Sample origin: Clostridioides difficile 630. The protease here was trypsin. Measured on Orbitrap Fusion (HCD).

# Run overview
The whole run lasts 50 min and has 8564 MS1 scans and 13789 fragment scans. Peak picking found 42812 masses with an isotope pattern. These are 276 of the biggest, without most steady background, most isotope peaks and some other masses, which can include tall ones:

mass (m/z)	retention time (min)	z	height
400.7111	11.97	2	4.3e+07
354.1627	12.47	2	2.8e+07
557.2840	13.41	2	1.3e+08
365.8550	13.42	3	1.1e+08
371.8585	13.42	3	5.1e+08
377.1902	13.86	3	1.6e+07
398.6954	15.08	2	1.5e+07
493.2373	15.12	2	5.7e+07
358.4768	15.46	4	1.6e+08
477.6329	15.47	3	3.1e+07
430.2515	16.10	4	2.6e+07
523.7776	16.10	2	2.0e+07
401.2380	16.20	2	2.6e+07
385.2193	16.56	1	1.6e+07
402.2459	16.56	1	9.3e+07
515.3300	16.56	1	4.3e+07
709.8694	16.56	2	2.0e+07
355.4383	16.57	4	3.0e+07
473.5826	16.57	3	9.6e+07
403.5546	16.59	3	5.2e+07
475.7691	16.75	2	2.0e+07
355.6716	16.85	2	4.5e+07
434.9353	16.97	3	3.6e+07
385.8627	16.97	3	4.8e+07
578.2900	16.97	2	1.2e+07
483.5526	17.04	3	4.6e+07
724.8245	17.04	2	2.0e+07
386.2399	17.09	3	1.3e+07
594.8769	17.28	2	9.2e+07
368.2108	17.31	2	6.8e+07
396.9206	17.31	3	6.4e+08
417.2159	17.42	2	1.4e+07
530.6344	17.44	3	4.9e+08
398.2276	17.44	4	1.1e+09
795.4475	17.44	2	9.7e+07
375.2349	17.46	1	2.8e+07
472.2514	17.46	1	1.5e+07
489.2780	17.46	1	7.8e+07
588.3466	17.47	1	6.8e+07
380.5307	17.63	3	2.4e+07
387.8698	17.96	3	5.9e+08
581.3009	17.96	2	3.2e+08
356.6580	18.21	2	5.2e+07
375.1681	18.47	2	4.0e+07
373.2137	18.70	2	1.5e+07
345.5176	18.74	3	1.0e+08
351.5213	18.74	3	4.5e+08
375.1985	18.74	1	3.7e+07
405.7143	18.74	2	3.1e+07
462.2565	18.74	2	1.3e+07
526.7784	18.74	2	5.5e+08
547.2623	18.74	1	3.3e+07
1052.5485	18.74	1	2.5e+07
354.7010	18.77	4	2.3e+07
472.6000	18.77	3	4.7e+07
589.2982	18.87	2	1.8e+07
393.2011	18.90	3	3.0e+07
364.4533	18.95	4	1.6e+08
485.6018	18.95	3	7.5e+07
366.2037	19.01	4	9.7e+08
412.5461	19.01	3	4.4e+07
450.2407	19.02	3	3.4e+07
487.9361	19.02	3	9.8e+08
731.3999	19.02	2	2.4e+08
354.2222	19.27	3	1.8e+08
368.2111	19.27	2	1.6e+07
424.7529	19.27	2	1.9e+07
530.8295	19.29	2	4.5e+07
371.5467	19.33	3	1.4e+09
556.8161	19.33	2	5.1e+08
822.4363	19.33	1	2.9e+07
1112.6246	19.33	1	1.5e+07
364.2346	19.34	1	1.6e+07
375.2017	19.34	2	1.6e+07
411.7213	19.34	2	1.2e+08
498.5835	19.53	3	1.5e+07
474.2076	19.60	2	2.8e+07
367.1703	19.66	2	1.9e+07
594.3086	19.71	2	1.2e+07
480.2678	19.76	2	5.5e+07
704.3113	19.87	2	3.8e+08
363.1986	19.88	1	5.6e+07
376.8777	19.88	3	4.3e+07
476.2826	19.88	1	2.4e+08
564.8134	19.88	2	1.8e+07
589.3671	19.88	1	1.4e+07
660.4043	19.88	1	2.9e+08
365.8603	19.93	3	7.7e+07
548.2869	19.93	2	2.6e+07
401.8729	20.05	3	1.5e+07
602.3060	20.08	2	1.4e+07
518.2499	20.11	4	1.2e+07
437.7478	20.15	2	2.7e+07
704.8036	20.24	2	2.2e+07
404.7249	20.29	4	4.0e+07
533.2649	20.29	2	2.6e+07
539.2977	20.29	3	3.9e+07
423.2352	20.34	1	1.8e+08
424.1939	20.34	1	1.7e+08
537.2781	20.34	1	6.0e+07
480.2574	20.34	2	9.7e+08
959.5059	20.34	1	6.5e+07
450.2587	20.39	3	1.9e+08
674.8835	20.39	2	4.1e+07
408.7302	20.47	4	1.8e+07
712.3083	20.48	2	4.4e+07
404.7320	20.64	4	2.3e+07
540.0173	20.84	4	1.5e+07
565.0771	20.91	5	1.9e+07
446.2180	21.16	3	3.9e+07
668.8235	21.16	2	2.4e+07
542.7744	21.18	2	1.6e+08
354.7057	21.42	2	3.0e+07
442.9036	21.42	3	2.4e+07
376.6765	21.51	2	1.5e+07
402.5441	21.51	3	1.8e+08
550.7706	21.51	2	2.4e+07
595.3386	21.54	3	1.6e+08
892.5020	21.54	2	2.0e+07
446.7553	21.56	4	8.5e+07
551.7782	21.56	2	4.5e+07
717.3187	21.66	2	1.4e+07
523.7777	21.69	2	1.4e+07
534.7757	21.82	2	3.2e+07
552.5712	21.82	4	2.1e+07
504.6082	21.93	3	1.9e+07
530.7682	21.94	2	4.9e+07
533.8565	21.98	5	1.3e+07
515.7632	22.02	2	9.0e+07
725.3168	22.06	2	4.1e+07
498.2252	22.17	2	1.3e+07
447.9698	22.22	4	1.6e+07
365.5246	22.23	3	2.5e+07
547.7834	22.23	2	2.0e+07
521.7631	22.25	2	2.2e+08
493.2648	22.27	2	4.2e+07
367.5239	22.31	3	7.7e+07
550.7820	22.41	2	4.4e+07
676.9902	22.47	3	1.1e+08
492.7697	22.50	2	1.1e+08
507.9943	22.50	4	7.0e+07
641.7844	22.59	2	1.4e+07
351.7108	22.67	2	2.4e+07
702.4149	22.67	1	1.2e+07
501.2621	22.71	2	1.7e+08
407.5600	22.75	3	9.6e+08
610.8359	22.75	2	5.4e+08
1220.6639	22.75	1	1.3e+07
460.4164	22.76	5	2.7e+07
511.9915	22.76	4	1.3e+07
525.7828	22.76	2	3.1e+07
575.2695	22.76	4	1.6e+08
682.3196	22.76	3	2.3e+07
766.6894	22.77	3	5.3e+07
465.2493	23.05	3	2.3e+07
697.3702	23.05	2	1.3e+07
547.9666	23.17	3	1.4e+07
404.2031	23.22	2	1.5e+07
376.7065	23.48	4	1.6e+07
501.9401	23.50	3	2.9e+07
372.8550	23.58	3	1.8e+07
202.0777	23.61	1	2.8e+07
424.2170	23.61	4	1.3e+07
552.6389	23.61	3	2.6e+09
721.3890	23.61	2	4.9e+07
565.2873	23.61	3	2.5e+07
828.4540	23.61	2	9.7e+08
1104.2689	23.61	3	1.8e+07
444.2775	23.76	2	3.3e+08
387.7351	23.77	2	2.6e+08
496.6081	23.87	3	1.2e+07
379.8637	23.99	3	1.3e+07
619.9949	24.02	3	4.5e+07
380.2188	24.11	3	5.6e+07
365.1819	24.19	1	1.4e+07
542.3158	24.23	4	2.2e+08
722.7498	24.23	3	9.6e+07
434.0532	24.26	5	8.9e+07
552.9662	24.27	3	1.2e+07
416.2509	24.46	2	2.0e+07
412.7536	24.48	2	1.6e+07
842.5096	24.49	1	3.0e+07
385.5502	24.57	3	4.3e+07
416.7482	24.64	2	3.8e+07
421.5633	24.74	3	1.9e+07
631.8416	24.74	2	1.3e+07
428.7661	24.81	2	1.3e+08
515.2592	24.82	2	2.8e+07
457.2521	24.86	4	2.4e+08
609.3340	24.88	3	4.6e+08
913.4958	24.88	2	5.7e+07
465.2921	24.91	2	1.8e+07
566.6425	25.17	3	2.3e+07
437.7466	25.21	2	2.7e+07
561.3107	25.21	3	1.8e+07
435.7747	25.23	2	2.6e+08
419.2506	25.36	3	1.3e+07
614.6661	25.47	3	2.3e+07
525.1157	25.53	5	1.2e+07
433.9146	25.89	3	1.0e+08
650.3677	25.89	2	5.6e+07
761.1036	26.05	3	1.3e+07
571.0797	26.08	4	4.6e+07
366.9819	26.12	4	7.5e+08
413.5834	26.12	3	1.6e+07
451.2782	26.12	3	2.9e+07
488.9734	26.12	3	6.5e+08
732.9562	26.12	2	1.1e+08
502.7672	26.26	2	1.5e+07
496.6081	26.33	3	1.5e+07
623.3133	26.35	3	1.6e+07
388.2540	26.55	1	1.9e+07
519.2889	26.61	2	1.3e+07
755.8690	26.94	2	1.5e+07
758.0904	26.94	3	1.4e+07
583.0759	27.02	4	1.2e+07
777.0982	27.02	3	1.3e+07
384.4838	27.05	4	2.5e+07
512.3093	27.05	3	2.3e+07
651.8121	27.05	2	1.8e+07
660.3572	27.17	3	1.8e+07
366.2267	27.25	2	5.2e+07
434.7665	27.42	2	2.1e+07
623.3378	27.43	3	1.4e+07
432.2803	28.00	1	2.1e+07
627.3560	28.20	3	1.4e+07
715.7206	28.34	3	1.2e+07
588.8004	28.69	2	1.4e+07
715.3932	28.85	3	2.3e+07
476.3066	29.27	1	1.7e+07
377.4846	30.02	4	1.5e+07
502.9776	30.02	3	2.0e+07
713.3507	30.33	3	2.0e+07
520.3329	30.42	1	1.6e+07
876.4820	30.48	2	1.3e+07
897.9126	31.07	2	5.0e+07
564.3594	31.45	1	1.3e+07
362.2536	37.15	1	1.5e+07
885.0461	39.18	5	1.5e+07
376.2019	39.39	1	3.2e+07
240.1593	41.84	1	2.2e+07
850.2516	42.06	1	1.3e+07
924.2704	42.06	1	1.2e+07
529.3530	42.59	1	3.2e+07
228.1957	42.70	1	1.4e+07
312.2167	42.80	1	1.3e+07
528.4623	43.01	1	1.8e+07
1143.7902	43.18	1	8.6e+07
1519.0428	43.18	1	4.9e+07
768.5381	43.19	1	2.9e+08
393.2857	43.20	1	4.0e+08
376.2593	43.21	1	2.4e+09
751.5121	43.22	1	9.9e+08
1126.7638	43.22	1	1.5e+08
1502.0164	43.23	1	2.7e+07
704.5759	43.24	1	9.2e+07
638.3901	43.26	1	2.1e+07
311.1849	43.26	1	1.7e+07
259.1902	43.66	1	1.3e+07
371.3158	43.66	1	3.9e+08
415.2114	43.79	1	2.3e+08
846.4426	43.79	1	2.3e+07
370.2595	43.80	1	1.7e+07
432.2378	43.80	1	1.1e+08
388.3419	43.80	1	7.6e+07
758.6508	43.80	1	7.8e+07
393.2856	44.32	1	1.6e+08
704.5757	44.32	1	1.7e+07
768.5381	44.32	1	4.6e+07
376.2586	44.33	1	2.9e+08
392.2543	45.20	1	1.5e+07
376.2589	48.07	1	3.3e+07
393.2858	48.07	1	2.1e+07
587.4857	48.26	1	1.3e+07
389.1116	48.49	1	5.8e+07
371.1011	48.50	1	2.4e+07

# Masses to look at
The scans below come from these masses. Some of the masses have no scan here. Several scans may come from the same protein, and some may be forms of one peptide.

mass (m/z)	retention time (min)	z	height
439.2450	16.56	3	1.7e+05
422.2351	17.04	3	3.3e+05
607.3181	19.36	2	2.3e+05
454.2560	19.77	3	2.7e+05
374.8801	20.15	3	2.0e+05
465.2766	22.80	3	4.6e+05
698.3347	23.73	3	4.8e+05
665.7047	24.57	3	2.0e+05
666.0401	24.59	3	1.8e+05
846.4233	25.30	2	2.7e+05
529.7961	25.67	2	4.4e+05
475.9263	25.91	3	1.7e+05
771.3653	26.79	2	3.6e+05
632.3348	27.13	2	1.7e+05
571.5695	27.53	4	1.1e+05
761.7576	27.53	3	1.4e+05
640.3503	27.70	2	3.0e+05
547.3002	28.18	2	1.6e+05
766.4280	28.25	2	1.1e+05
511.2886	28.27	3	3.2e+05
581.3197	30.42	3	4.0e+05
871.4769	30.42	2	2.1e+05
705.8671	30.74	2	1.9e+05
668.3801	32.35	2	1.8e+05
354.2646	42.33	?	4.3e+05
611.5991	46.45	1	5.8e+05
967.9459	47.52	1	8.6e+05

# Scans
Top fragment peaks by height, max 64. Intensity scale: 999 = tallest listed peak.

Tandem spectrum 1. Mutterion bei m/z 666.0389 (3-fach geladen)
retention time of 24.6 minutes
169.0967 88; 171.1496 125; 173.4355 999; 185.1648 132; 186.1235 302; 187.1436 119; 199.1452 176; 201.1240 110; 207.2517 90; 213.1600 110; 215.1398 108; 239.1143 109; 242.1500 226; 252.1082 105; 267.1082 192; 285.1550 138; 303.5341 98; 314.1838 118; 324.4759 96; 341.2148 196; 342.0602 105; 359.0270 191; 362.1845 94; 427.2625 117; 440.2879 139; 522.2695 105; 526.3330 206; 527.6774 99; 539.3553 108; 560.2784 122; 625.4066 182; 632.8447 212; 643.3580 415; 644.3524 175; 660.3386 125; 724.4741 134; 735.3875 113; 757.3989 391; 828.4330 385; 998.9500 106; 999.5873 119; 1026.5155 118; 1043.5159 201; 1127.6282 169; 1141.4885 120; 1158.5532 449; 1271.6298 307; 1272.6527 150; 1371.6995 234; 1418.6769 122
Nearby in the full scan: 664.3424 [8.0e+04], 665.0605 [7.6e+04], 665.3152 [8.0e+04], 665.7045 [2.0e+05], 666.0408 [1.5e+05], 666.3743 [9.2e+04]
Fragment ions: 169.0967 b2-NH3, 186.1235 b2, 242.1500 int(GAI), 314.1838 b4, 427.2625 b5, 522.2695 y9²⁺, 526.3330 b6, 625.4066 b7, 643.3580 y5, 724.4741 b8, 735.3875 y13²⁺, 757.3989 y6, 828.4330 y7, 1026.5155 y9-NH3, 1043.5159 y9, 1158.5532 y10, 1271.6298 y11
Top hit: GKGAIVVVIDNTANPNREK selected as M+1, high, 99%
Source protein: Cell surface protein cwp84 (cwp84, Q183M1)

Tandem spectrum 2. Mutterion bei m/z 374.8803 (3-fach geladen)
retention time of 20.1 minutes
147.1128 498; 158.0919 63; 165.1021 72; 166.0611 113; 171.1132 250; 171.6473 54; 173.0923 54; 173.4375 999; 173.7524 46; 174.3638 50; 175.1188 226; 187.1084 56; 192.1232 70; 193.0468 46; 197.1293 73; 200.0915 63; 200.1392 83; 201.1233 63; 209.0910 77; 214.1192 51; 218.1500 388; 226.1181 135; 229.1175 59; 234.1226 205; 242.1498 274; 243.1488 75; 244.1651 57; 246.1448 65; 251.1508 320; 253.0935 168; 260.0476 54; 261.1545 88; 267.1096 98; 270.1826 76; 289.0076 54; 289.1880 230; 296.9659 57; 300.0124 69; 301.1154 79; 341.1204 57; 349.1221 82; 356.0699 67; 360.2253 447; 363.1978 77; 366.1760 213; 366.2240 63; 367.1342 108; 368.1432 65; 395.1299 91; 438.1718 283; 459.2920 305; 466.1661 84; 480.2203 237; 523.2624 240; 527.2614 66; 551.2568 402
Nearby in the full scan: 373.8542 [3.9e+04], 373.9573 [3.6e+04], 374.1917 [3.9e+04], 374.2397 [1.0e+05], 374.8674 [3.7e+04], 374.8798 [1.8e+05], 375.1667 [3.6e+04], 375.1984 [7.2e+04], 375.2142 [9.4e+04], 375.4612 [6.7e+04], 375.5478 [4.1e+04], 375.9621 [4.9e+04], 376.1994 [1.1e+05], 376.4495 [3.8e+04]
Fragment ions: 147.1128 y1, 200.1392 y2-H2O, 201.1233 y2-NH3, 214.1192 int(AAA), 218.1500 y2, 242.1498 int(VAA), 251.1508 b2, 289.1880 y3, 301.1154 int(DNA), 360.2253 y4, 366.1760 b3, 367.1342 int(HDN), 438.1718 int(HDNA), 459.2920 y5, 480.2203 b4, 523.2624 a5, 551.2568 b5
Top hit: IHDNAIVAAAK, high, 99%
Source protein: Chaperone protein ClpB (clpB, Q187Y8)

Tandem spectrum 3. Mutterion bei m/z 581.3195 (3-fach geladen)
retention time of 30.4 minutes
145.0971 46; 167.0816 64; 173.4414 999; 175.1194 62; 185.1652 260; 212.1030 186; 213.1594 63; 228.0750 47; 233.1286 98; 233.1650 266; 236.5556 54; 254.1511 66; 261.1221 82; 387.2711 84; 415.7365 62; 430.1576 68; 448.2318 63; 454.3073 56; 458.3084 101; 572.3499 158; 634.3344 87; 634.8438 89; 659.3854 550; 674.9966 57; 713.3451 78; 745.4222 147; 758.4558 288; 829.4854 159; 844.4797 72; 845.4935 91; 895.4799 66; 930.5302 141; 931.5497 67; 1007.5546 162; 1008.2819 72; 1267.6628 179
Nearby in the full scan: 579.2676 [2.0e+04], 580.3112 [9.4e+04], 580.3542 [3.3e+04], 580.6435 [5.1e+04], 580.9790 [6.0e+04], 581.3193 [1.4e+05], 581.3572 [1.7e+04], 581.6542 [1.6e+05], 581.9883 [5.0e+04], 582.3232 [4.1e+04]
Fragment ions: 175.1194 y1, 185.1652 a2, 213.1594 b2, 387.2711 y3, 430.1576 int(GQDE), 458.3084 y4, 572.3499 y5, 659.3854 y6, 713.3451 b7, 758.4558 y7, 829.4854 y8, 930.5302 y9
Top hit: VIGQDEAVTAVSNAVIR, high, 99%
Source protein: Chaperone protein ClpB (clpB, Q187Y8)

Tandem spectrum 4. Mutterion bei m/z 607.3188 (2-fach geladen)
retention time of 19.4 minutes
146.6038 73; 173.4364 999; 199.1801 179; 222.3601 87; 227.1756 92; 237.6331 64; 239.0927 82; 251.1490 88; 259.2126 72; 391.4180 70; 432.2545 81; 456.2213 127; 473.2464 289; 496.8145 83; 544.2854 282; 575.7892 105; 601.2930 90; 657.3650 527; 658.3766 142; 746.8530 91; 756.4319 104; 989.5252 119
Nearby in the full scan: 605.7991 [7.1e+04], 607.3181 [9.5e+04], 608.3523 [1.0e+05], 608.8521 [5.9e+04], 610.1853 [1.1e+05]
Fragment ions: 456.2213 y4-NH3, 473.2464 y4, 544.2854 y5, 657.3650 y6, 756.4319 y7
Top hit: AASGGNVIAPSNR, fairly high, 90%
Source protein: Acd (acd, Q5S4P9)

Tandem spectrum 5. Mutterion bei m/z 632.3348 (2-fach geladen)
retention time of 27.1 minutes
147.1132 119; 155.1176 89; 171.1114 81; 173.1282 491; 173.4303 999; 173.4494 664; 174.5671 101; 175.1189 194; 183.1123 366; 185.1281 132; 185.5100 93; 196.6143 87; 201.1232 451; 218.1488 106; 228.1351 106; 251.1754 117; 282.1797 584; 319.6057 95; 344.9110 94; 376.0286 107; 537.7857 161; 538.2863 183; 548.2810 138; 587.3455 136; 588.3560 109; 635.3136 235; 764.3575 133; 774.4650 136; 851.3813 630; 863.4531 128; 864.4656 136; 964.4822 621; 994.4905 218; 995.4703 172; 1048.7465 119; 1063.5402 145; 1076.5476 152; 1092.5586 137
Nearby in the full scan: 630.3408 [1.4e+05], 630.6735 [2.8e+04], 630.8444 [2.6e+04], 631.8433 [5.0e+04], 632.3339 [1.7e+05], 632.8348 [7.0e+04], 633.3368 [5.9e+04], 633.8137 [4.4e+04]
Fragment ions: 147.1132 y1, 173.1282 a2, 183.1123 b2-H2O, 201.1232 b2, 218.1488 y2, 282.1797 b3-H2O, 548.2810 y5, 635.3136 y6, 764.3575 y7, 851.3813 y8, 964.4822 y9, 1063.5402 y10
Top hit: VTVLSESSGWAK, high, 99%
Source protein: Acd (acd, Q5S4P9)

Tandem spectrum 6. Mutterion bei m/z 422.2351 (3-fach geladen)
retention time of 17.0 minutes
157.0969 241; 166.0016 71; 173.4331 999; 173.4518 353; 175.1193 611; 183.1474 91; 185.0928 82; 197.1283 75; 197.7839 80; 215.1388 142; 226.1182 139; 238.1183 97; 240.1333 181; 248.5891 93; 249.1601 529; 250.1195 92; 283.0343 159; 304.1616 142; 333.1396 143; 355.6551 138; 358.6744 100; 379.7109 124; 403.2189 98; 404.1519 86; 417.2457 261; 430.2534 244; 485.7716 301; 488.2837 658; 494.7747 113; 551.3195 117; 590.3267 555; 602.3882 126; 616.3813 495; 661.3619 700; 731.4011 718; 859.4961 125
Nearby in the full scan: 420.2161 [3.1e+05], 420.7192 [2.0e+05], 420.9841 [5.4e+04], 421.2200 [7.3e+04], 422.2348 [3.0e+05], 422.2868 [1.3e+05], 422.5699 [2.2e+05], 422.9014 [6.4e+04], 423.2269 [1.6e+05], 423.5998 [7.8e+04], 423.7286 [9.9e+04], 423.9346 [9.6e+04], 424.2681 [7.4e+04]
Fragment ions: 175.1193 y1, 249.1601 a2, 304.1616 y2, 417.2457 y3, 430.2534 y7²⁺, 485.7716 y8-H2O²⁺, 488.2837 y4, 494.7747 y8²⁺, 551.3195 y9²⁺, 616.3813 y5, 731.4011 y6, 859.4961 y7
Top hit: YIEKDKALER, high, 99%
Source protein: Chaperone protein ClpB (clpB, Q187Y8)

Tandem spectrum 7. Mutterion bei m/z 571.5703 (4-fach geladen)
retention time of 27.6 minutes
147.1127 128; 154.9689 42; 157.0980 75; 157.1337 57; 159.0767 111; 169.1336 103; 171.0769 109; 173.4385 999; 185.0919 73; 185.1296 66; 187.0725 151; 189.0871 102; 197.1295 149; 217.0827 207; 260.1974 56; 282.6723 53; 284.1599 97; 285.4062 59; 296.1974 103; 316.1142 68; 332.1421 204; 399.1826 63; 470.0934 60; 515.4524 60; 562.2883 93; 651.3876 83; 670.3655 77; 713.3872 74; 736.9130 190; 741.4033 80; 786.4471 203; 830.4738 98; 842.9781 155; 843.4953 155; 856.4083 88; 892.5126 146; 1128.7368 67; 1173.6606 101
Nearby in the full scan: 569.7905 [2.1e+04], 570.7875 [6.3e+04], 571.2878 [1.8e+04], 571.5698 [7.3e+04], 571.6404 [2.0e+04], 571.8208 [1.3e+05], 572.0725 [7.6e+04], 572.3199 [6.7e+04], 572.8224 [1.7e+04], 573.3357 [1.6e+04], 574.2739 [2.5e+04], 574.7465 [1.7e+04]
Fragment ions: 147.1127 y1, 189.0871 a2, 217.0827 b2, 260.1974 y2, 284.1599 int(SPV), 296.1974 int(PVV), 651.3876 y11²⁺, 736.9130 y13²⁺, 786.4471 y14²⁺, 842.9781 y15²⁺, 892.5126 y16²⁺, 1173.6606 y10
Top hit: TDSPVVLVGNKLDESQKNVLK, low, 45%; or TDSPVVIVGNKLDESQKNVLK, low, 45%
The I/L forms fit the peaks equally well.
Source protein: Cell surface protein cwp84 (cwp84, Q183M1)

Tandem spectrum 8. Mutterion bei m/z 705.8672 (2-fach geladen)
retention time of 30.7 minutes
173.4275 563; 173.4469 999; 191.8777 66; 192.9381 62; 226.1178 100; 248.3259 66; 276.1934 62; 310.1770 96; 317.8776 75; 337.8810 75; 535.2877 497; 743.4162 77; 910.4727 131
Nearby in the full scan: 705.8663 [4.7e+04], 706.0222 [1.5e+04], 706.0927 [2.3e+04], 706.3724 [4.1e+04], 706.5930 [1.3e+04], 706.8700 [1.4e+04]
Fragment ions: 310.1770 y2, 535.2877 y4, 910.4727 y7
Top hit: GGSSLVFEVPQYK, fairly high, 90%
Source protein: Acd (acd, Q5S4P9)

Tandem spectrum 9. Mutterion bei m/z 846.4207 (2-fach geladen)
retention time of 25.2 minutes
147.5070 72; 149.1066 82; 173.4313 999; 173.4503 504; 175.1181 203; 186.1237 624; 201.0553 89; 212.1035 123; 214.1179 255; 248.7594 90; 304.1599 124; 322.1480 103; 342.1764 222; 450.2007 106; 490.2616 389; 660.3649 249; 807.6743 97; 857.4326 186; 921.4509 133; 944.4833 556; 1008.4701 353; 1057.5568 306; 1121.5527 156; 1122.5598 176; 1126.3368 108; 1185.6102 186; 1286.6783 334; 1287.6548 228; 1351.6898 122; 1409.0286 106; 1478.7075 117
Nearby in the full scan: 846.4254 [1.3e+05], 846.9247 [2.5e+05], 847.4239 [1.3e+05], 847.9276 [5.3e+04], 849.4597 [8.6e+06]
Fragment ions: 175.1181 y1, 186.1237 a2, 214.1179 b2, 304.1599 y2, 342.1764 b3, 490.2616 y4, 660.3649 y6, 921.4509 y8, 1008.4701 y9, 1057.5568 y10-CH4SO, 1121.5527 y10, 1122.5598 y10 13C, 1185.6102 y11-CH4SO, 1478.7075 y13
Top hit: NVQTQLSNM[+15.9949]GISVER, high, 99%
Source protein: Cell surface protein cwp84 (cwp84, Q183M1)

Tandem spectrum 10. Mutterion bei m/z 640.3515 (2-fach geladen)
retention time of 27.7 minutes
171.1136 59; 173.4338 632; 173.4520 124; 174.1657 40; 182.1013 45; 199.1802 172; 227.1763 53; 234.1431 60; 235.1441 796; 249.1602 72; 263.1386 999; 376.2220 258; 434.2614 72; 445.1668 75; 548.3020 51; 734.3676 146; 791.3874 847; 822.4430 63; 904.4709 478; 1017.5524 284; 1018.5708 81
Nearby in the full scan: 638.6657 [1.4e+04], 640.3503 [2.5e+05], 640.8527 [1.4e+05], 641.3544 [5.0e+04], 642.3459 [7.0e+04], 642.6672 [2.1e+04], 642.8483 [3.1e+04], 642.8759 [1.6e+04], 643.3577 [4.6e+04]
Fragment ions: 171.1136 int(IG), 199.1802 int(LI-CO), 227.1763 int(LI), 234.1431 y2, 235.1441 a2, 263.1386 b2, 376.2220 b3, 434.2614 y4, 548.3020 y5, 734.3676 y7, 791.3874 y8, 904.4709 y9, 1017.5524 y10
Top hit: VYLIGGENSLSK, medium, 75%; or VYLIGGENSISK, very low, 20%
The I/L forms fit the peaks equally well.
Source protein: Cell surface protein cwp84 (cwp84, Q183M1)

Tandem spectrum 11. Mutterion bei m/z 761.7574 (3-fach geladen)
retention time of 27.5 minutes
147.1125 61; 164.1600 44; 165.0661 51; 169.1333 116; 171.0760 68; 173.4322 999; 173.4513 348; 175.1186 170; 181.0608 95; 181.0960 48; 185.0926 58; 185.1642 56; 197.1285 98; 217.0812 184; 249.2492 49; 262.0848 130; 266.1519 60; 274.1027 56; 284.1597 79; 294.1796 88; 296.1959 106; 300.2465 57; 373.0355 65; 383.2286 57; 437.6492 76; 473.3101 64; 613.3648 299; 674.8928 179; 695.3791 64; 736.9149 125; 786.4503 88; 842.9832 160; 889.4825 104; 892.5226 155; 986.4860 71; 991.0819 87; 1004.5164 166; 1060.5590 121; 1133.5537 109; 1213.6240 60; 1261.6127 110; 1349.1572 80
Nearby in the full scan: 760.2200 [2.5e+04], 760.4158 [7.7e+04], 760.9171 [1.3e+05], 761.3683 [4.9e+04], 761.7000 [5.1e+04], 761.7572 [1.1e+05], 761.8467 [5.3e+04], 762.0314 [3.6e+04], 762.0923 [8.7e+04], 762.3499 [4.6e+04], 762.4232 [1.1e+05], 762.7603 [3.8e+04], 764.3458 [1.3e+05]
Fragment ions: 147.1125 y1, 217.0812 b2, 473.3101 y4, 736.9149 y13²⁺, 786.4503 y14²⁺, 842.9832 y15²⁺, 892.5226 y16²⁺, 1060.5590 y9
Top hit: TDSPVVLVGNKLDESQKNVLK, low, 45%; or TDSPVVIVGNKLDESQKNVLK, low, 45%
The I/L forms fit the peaks equally well.
Source protein: Cell surface protein cwp84 (cwp84, Q183M1)

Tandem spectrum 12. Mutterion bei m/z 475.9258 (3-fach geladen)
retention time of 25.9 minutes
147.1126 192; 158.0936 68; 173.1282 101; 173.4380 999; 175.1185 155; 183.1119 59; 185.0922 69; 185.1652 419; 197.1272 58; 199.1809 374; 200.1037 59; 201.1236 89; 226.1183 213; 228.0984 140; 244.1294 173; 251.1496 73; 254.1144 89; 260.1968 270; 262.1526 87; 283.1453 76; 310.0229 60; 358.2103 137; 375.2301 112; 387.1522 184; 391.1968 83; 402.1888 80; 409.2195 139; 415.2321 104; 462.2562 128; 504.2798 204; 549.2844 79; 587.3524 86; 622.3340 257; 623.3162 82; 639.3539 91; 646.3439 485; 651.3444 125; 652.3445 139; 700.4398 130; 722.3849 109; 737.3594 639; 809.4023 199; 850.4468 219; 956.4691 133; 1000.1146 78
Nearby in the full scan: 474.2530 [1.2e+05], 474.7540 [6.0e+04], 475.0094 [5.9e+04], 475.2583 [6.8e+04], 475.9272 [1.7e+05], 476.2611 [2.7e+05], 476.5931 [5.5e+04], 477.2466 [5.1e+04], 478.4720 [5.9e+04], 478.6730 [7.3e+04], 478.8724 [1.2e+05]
Fragment ions: 147.1126 y1, 199.1809 a2, 260.1968 y2, 387.1522 int(PSSD), 391.1968 int(DKF), 462.2562 y4, 504.2798 int(IDKF), 549.2844 y5, 646.3439 y6, 809.4023 y7, 956.4691 y8
Top hit: IIDKFYPSSDLK, high, 99%
Source protein: Cell surface protein cwp84 (cwp84, Q183M1)
Further peaks fit a co-eluting peptide: VLDNVSFR (2+, m/z 475.26): 175.1185 y1, 409.2195 y3, 622.3340 y5, 737.3594 y6, 850.4468 y7

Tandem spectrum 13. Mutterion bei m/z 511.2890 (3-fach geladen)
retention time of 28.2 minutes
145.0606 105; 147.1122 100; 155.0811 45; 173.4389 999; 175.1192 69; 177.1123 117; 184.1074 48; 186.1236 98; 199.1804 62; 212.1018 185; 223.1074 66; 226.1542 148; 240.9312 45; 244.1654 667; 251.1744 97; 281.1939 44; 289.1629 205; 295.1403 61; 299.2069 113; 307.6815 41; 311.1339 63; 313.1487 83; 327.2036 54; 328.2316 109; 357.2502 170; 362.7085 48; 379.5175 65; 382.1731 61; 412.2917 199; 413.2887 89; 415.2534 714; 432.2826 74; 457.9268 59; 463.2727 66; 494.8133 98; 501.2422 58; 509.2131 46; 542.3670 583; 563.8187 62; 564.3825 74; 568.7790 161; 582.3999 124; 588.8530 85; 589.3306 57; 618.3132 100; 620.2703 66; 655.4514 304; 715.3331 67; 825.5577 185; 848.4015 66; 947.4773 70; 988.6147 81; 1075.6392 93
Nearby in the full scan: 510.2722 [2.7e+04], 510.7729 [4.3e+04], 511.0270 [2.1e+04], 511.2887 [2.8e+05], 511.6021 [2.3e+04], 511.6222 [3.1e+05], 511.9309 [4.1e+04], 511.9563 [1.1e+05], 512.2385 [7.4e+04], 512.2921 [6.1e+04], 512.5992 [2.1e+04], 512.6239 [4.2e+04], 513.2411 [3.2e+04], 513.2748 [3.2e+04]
Fragment ions: 145.0606 b2, 147.1122 y1, 226.1542 y2-H2O, 244.1654 y2, 295.1403 int(PNT-H2O), 299.2069 int(LGK), 313.1487 int(PNT), 328.2316 y6²⁺, 357.2502 y3, 412.2917 int(LLGK), 463.2727 y13³⁺, 494.8133 y9²⁺, 542.3670 y5, 588.8530 y11²⁺, 620.2703 int(PNTSYG), 655.4514 y6, 825.5577 y8, 988.6147 y9, 1075.6392 y10
Top hit: SGPNTSYGLLGKLPK, high, 99%
Source protein: Acd (acd, Q5S4P9)

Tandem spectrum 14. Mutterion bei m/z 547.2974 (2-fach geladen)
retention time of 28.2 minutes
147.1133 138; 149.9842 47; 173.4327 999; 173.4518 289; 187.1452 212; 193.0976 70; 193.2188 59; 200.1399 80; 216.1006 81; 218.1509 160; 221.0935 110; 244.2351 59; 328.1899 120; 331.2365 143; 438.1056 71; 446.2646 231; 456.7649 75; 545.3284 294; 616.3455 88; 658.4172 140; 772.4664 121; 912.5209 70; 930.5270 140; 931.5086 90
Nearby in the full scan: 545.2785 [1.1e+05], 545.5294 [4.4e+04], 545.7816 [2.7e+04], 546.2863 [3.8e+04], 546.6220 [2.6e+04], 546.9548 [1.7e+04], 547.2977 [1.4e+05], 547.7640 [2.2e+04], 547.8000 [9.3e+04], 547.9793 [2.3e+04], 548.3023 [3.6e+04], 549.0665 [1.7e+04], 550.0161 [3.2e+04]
Fragment ions: 147.1133 y1, 193.0976 a2, 200.1399 y2-H2O, 216.1006 int(TN), 218.1509 y2, 221.0935 b2, 328.1899 int(LVD), 331.2365 y3, 446.2646 y4, 456.7649 y9-H2O²⁺, 545.3284 y5, 658.4172 y6, 772.4664 y7, 912.5209 y9-H2O, 930.5270 y9
Top hit: YGTNLVDLAK, high, 99%
Source protein: Chaperone protein ClpB (clpB, Q187Y8)

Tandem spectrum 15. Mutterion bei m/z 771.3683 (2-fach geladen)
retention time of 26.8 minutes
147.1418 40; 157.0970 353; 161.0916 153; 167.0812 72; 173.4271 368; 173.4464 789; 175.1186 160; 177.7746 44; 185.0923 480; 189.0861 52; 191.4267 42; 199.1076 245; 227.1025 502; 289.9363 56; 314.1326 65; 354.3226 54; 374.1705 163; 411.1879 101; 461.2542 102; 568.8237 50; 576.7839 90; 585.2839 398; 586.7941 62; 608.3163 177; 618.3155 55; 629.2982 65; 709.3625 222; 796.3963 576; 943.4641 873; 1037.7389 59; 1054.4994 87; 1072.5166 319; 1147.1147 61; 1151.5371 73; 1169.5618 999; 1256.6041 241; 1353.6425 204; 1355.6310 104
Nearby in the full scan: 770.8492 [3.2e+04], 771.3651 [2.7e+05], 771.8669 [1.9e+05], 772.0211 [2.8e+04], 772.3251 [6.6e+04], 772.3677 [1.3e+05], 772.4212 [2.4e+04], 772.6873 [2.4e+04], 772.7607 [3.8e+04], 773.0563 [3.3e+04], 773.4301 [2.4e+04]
Fragment ions: 157.0970 int(PS-CO), 161.0916 a2, 167.0812 int(PS-H2O), 175.1186 y1, 185.0923 int(PS), 189.0861 b2, 199.1076 int(TP), 227.1025 int(PE), 314.1326 int(SPE), 374.1705 int(PEF), 411.1879 int(PSPE), 461.2542 y4, 585.2839 y10²⁺, 608.3163 y5, 709.3625 y6, 796.3963 y7, 943.4641 y8, 1054.4994 y9-H2O, 1072.5166 y9, 1151.5371 y10-H2O, 1169.5618 y10, 1256.6041 y11, 1353.6425 y12
Top hit: STPSPEFSTFSAQR, high, 99%
Source protein: Acd (acd, Q5S4P9)

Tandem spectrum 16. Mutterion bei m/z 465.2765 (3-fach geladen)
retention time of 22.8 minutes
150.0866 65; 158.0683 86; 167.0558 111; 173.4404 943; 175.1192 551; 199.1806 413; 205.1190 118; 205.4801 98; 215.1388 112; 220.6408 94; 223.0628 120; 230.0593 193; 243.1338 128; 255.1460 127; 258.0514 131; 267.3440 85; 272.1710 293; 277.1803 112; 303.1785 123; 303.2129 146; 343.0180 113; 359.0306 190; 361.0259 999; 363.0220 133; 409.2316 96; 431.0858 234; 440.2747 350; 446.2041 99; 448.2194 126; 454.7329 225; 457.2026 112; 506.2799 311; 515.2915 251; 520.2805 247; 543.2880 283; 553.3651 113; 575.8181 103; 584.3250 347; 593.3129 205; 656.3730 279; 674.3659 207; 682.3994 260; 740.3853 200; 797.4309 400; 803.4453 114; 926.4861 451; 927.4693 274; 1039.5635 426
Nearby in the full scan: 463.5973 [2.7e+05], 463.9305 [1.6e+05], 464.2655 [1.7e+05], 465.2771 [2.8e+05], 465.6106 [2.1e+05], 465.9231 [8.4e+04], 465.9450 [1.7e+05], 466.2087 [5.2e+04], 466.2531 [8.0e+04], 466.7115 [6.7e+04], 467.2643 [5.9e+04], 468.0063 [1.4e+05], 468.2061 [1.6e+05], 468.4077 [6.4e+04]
Fragment ions: 175.1192 y1, 199.1806 a2, 220.6408 y3²⁺, 277.1803 y4²⁺, 303.2129 y2, 440.2747 y3, 454.7329 y7-H2O²⁺, 520.2805 y8²⁺, 553.3651 y4, 575.8181 y9-NH3²⁺, 584.3250 y9²⁺, 682.3994 y5, 797.4309 y6, 926.4861 y7, 1039.5635 y8
Top hit: LLKLEDELHKR, high, 99%
Source protein: Chaperone protein ClpB (clpB, Q187Y8)

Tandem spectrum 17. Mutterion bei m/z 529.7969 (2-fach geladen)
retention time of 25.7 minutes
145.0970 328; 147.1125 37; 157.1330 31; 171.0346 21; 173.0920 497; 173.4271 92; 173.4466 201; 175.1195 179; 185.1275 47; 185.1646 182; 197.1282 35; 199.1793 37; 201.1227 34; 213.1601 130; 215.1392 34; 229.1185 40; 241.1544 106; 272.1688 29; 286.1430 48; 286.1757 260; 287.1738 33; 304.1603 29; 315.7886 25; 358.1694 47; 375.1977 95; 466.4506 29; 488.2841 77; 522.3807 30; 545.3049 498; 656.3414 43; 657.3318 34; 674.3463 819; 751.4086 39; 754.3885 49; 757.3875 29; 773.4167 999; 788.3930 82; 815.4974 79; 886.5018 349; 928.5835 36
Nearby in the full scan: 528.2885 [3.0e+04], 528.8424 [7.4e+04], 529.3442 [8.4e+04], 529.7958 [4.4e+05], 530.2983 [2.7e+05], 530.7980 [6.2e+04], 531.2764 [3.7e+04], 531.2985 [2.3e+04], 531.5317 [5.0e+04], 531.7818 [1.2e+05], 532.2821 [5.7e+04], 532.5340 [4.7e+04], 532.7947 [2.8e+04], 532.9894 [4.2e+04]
Fragment ions: 145.0970 a2, 157.1330 int(AI-CO), 173.0920 b2, 175.1195 y1, 185.1275 int(AI), 185.1646 int(IV-CO), 201.1227 int(VE-CO), 213.1601 int(IV), 229.1185 int(VE), 286.1757 b3, 304.1603 y2, 358.1694 y3-NH3, 375.1977 y3, 488.2841 y4, 545.3049 y5, 656.3414 y6-H2O, 674.3463 y6, 773.4167 y7, 886.5018 y8
Top hit: TAIVEGLAER, high, 99%
Source protein: Chaperone protein ClpB (clpB, Q187Y8)

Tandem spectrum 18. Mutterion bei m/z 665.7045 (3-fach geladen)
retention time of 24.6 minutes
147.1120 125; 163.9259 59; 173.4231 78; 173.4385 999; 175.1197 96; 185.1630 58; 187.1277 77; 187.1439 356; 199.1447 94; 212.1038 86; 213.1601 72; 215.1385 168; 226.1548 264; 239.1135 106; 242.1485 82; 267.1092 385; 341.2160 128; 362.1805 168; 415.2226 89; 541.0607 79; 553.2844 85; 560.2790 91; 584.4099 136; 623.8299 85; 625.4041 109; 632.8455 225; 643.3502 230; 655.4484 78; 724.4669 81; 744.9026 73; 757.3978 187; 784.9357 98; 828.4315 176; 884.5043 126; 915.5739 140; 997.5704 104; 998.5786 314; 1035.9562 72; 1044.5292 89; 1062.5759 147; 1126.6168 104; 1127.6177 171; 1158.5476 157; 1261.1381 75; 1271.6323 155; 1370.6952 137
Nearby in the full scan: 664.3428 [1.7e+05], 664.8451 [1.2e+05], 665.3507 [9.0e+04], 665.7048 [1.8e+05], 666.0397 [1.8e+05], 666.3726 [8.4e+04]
Fragment ions: 147.1120 y1, 242.1485 int(GAI), 341.2160 int(GAIV), 415.2226 y3-NH3, 625.4041 b7, 643.3502 y5, 724.4669 b8, 757.3978 y6, 784.9357 y14²⁺, 828.4315 y7, 1158.5476 y10, 1271.6323 y11, 1370.6952 y12
Top hit: GKGAIVVVIDNTANPNREK, fairly high, 90%
Source protein: Cell surface protein cwp84 (cwp84, Q183M1)

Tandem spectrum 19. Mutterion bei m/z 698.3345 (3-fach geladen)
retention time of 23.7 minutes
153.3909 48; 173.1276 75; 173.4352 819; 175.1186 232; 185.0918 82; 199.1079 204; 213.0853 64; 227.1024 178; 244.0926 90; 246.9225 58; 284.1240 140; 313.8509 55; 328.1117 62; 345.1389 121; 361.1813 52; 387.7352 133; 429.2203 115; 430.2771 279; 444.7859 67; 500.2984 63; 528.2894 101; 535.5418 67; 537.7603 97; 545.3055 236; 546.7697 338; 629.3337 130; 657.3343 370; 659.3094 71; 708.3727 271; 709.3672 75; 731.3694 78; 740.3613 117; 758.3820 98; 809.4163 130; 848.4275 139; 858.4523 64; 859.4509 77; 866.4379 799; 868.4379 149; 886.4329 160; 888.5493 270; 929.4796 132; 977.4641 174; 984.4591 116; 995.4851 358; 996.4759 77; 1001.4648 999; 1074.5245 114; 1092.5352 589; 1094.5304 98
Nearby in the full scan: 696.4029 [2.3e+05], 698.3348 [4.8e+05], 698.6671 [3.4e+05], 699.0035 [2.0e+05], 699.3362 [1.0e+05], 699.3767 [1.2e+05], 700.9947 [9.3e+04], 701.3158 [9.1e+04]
Fragment ions: 175.1186 y1, 185.0918 int(DP-CO), 199.1079 int(PE-CO), 213.0853 int(DP), 227.1024 int(PE), 244.0926 int(QD), 284.1240 int(PEG), 345.1389 int(TQD), 429.2203 b4, 430.2771 y4, 500.2984 a5, 528.2894 b5, 537.7603 y10-H2O²⁺, 545.3055 y5, 546.7697 y10²⁺, 629.3337 a6, 657.3343 b6, 659.3094 y12-H2O²⁺, 708.3727 y6, 740.3613 b7-H2O, 758.3820 b7, 809.4163 y7, 848.4275 y8-H2O, 866.4379 y8, 868.4379 b8-H2O, 886.4329 b8, 977.4641 y9-H2O, 995.4851 y9, 1001.4648 b9, 1074.5245 y10-H2O, 1092.5352 y10
Top hit: GSQRVETQDPEGTYDALAR, high, 99%
Source protein: Chaperone protein ClpB (clpB, Q187Y8)

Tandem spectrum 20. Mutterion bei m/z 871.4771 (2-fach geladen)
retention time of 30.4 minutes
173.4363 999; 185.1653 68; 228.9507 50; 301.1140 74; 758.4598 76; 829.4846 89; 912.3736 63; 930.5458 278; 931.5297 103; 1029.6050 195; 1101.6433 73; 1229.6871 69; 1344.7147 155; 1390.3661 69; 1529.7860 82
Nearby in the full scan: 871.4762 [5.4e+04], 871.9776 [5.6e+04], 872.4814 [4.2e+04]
Same neutral mass as scan 3, at another charge and at about the same time. The peaks in common include scan 3's y7, y8 and y9.
Fragment ions: 185.1653 a2, 301.1140 int(GQD), 758.4598 y7, 829.4846 y8, 930.5458 y9, 1029.6050 y10, 1229.6871 y12, 1344.7147 y13, 1529.7860 y15
Top hit: VIGQDEAVTAVSNAVIR, fairly high, 90%
Source protein: Chaperone protein ClpB (clpB, Q187Y8)

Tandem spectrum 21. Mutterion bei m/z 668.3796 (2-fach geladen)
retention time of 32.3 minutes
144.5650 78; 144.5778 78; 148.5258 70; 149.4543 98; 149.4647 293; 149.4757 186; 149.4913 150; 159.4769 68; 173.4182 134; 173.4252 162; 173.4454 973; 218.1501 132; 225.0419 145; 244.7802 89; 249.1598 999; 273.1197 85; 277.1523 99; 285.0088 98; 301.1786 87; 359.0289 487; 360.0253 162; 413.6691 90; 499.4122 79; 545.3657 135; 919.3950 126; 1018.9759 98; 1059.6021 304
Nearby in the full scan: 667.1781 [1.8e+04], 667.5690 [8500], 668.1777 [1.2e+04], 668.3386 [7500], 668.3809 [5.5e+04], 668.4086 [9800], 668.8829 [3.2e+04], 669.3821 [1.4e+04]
Fragment ions: 218.1501 y2, 249.1598 a2, 273.1197 int(GNT), 277.1523 b2, 545.3657 y5, 1059.6021 y10
Top hit: YIGNTLETIIAK, fairly high, 90%
Source protein: Chaperone protein ClpB (clpB, Q187Y8)

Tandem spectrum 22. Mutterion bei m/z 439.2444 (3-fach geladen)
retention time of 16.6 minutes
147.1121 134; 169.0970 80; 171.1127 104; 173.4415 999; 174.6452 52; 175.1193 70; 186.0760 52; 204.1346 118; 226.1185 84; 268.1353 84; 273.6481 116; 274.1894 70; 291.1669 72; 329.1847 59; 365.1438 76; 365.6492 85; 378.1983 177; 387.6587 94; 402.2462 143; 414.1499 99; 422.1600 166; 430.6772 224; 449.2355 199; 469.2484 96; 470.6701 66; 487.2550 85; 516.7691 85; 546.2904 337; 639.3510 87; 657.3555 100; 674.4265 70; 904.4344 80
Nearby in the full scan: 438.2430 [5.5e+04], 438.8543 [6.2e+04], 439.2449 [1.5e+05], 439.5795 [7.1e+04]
Fragment ions: 147.1121 y1, 171.1127 b2, 204.1346 y2, 273.6481 y6²⁺, 291.1669 y3, 378.1983 y4, 449.2355 y5, 487.2550 int(KDKD), 516.7691 y10²⁺, 546.2904 y6, 904.4344 y9
Top hit: IGIKDKDPASSGK, high, 99%
Source protein: Transcription antiterminator, PTS operon regulator (CD630_23280, Q185K2)

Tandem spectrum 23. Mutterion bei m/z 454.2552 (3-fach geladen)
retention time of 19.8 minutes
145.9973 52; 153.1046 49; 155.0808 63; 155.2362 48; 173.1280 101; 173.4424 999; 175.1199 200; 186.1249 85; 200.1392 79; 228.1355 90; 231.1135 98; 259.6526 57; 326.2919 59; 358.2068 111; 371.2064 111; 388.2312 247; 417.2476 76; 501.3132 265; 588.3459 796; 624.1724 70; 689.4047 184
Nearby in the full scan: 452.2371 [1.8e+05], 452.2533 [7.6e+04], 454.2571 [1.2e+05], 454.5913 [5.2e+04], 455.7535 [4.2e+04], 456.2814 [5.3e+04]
Fragment ions: 175.1199 y1, 200.1392 int(QV-CO), 228.1355 int(QV), 358.2068 b3, 371.2064 y3-NH3, 388.2312 y3, 501.3132 y4, 588.3459 y5, 689.4047 y6
Top hit: TKQVNTTSLNVR, high, 99%
Source protein: Acd (acd, Q5S4P9)

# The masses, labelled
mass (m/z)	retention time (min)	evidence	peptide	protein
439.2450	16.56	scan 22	IGIKDKDPASSGK	Transcription antiterminator, PTS operon regulator (Q185K2)
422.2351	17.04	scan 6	YIEKDKALER	clpB
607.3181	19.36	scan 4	AASGGNVIAPSNR	acd
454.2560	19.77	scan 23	TKQVNTTSLNVR	acd
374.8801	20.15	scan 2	IHDNAIVAAAK	clpB
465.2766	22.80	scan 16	LLKLEDELHKR	clpB
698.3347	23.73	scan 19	GSQRVETQDPEGTYDALAR	clpB
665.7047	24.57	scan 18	GKGAIVVVIDNTANPNREK	cwp84
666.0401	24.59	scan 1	GKGAIVVVIDNTANPNREK selected as M+1	cwp84
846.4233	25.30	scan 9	NVQTQLSNM[+15.9949]GISVER	cwp84
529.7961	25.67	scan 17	TAIVEGLAER	clpB
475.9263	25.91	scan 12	IIDKFYPSSDLK	cwp84
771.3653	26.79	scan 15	STPSPEFSTFSAQR	acd
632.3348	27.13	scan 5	VTVLSESSGWAK	acd
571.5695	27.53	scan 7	TDSPVVLVGNKLDESQKNVLK (I or L uncertain)	cwp84
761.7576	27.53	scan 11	TDSPVVLVGNKLDESQKNVLK (I or L uncertain)	cwp84
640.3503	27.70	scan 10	VYLIGGENSLSK (I or L uncertain)	cwp84
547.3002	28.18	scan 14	YGTNLVDLAK	clpB
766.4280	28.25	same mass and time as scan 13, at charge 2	SGPNTSYGLLGKLPK	acd
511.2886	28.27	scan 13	SGPNTSYGLLGKLPK	acd
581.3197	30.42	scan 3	VIGQDEAVTAVSNAVIR	clpB
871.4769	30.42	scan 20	VIGQDEAVTAVSNAVIR	clpB
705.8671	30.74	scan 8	GGSSLVFEVPQYK	acd
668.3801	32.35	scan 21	YIGNTLETIIAK	clpB
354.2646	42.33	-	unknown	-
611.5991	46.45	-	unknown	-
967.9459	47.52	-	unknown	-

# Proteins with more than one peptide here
- Scans 1, 7, 9, 10, 11, 12 and 18: 5 peptides of Cell surface protein cwp84 (cwp84, Q183M1). These scans cover residues 424-442, 579-605, 716-727 and 755-775 of its 803 residues.
- Scans 2, 3, 6, 14, 16, 17, 19, 20 and 21: 8 peptides of Chaperone protein ClpB (clpB, Q187Y8). These scans cover residues 150-178, 218-227, 327-336, 370-380, 566-593 and 826-837 of its 864 residues.
- Scans 4, 5, 8, 13, 15 and 23: 6 peptides of Acd (acd, Q5S4P9). These scans cover residues 166-192, 273-284, 362-374, 376-389 and 595-607 of its 607 residues.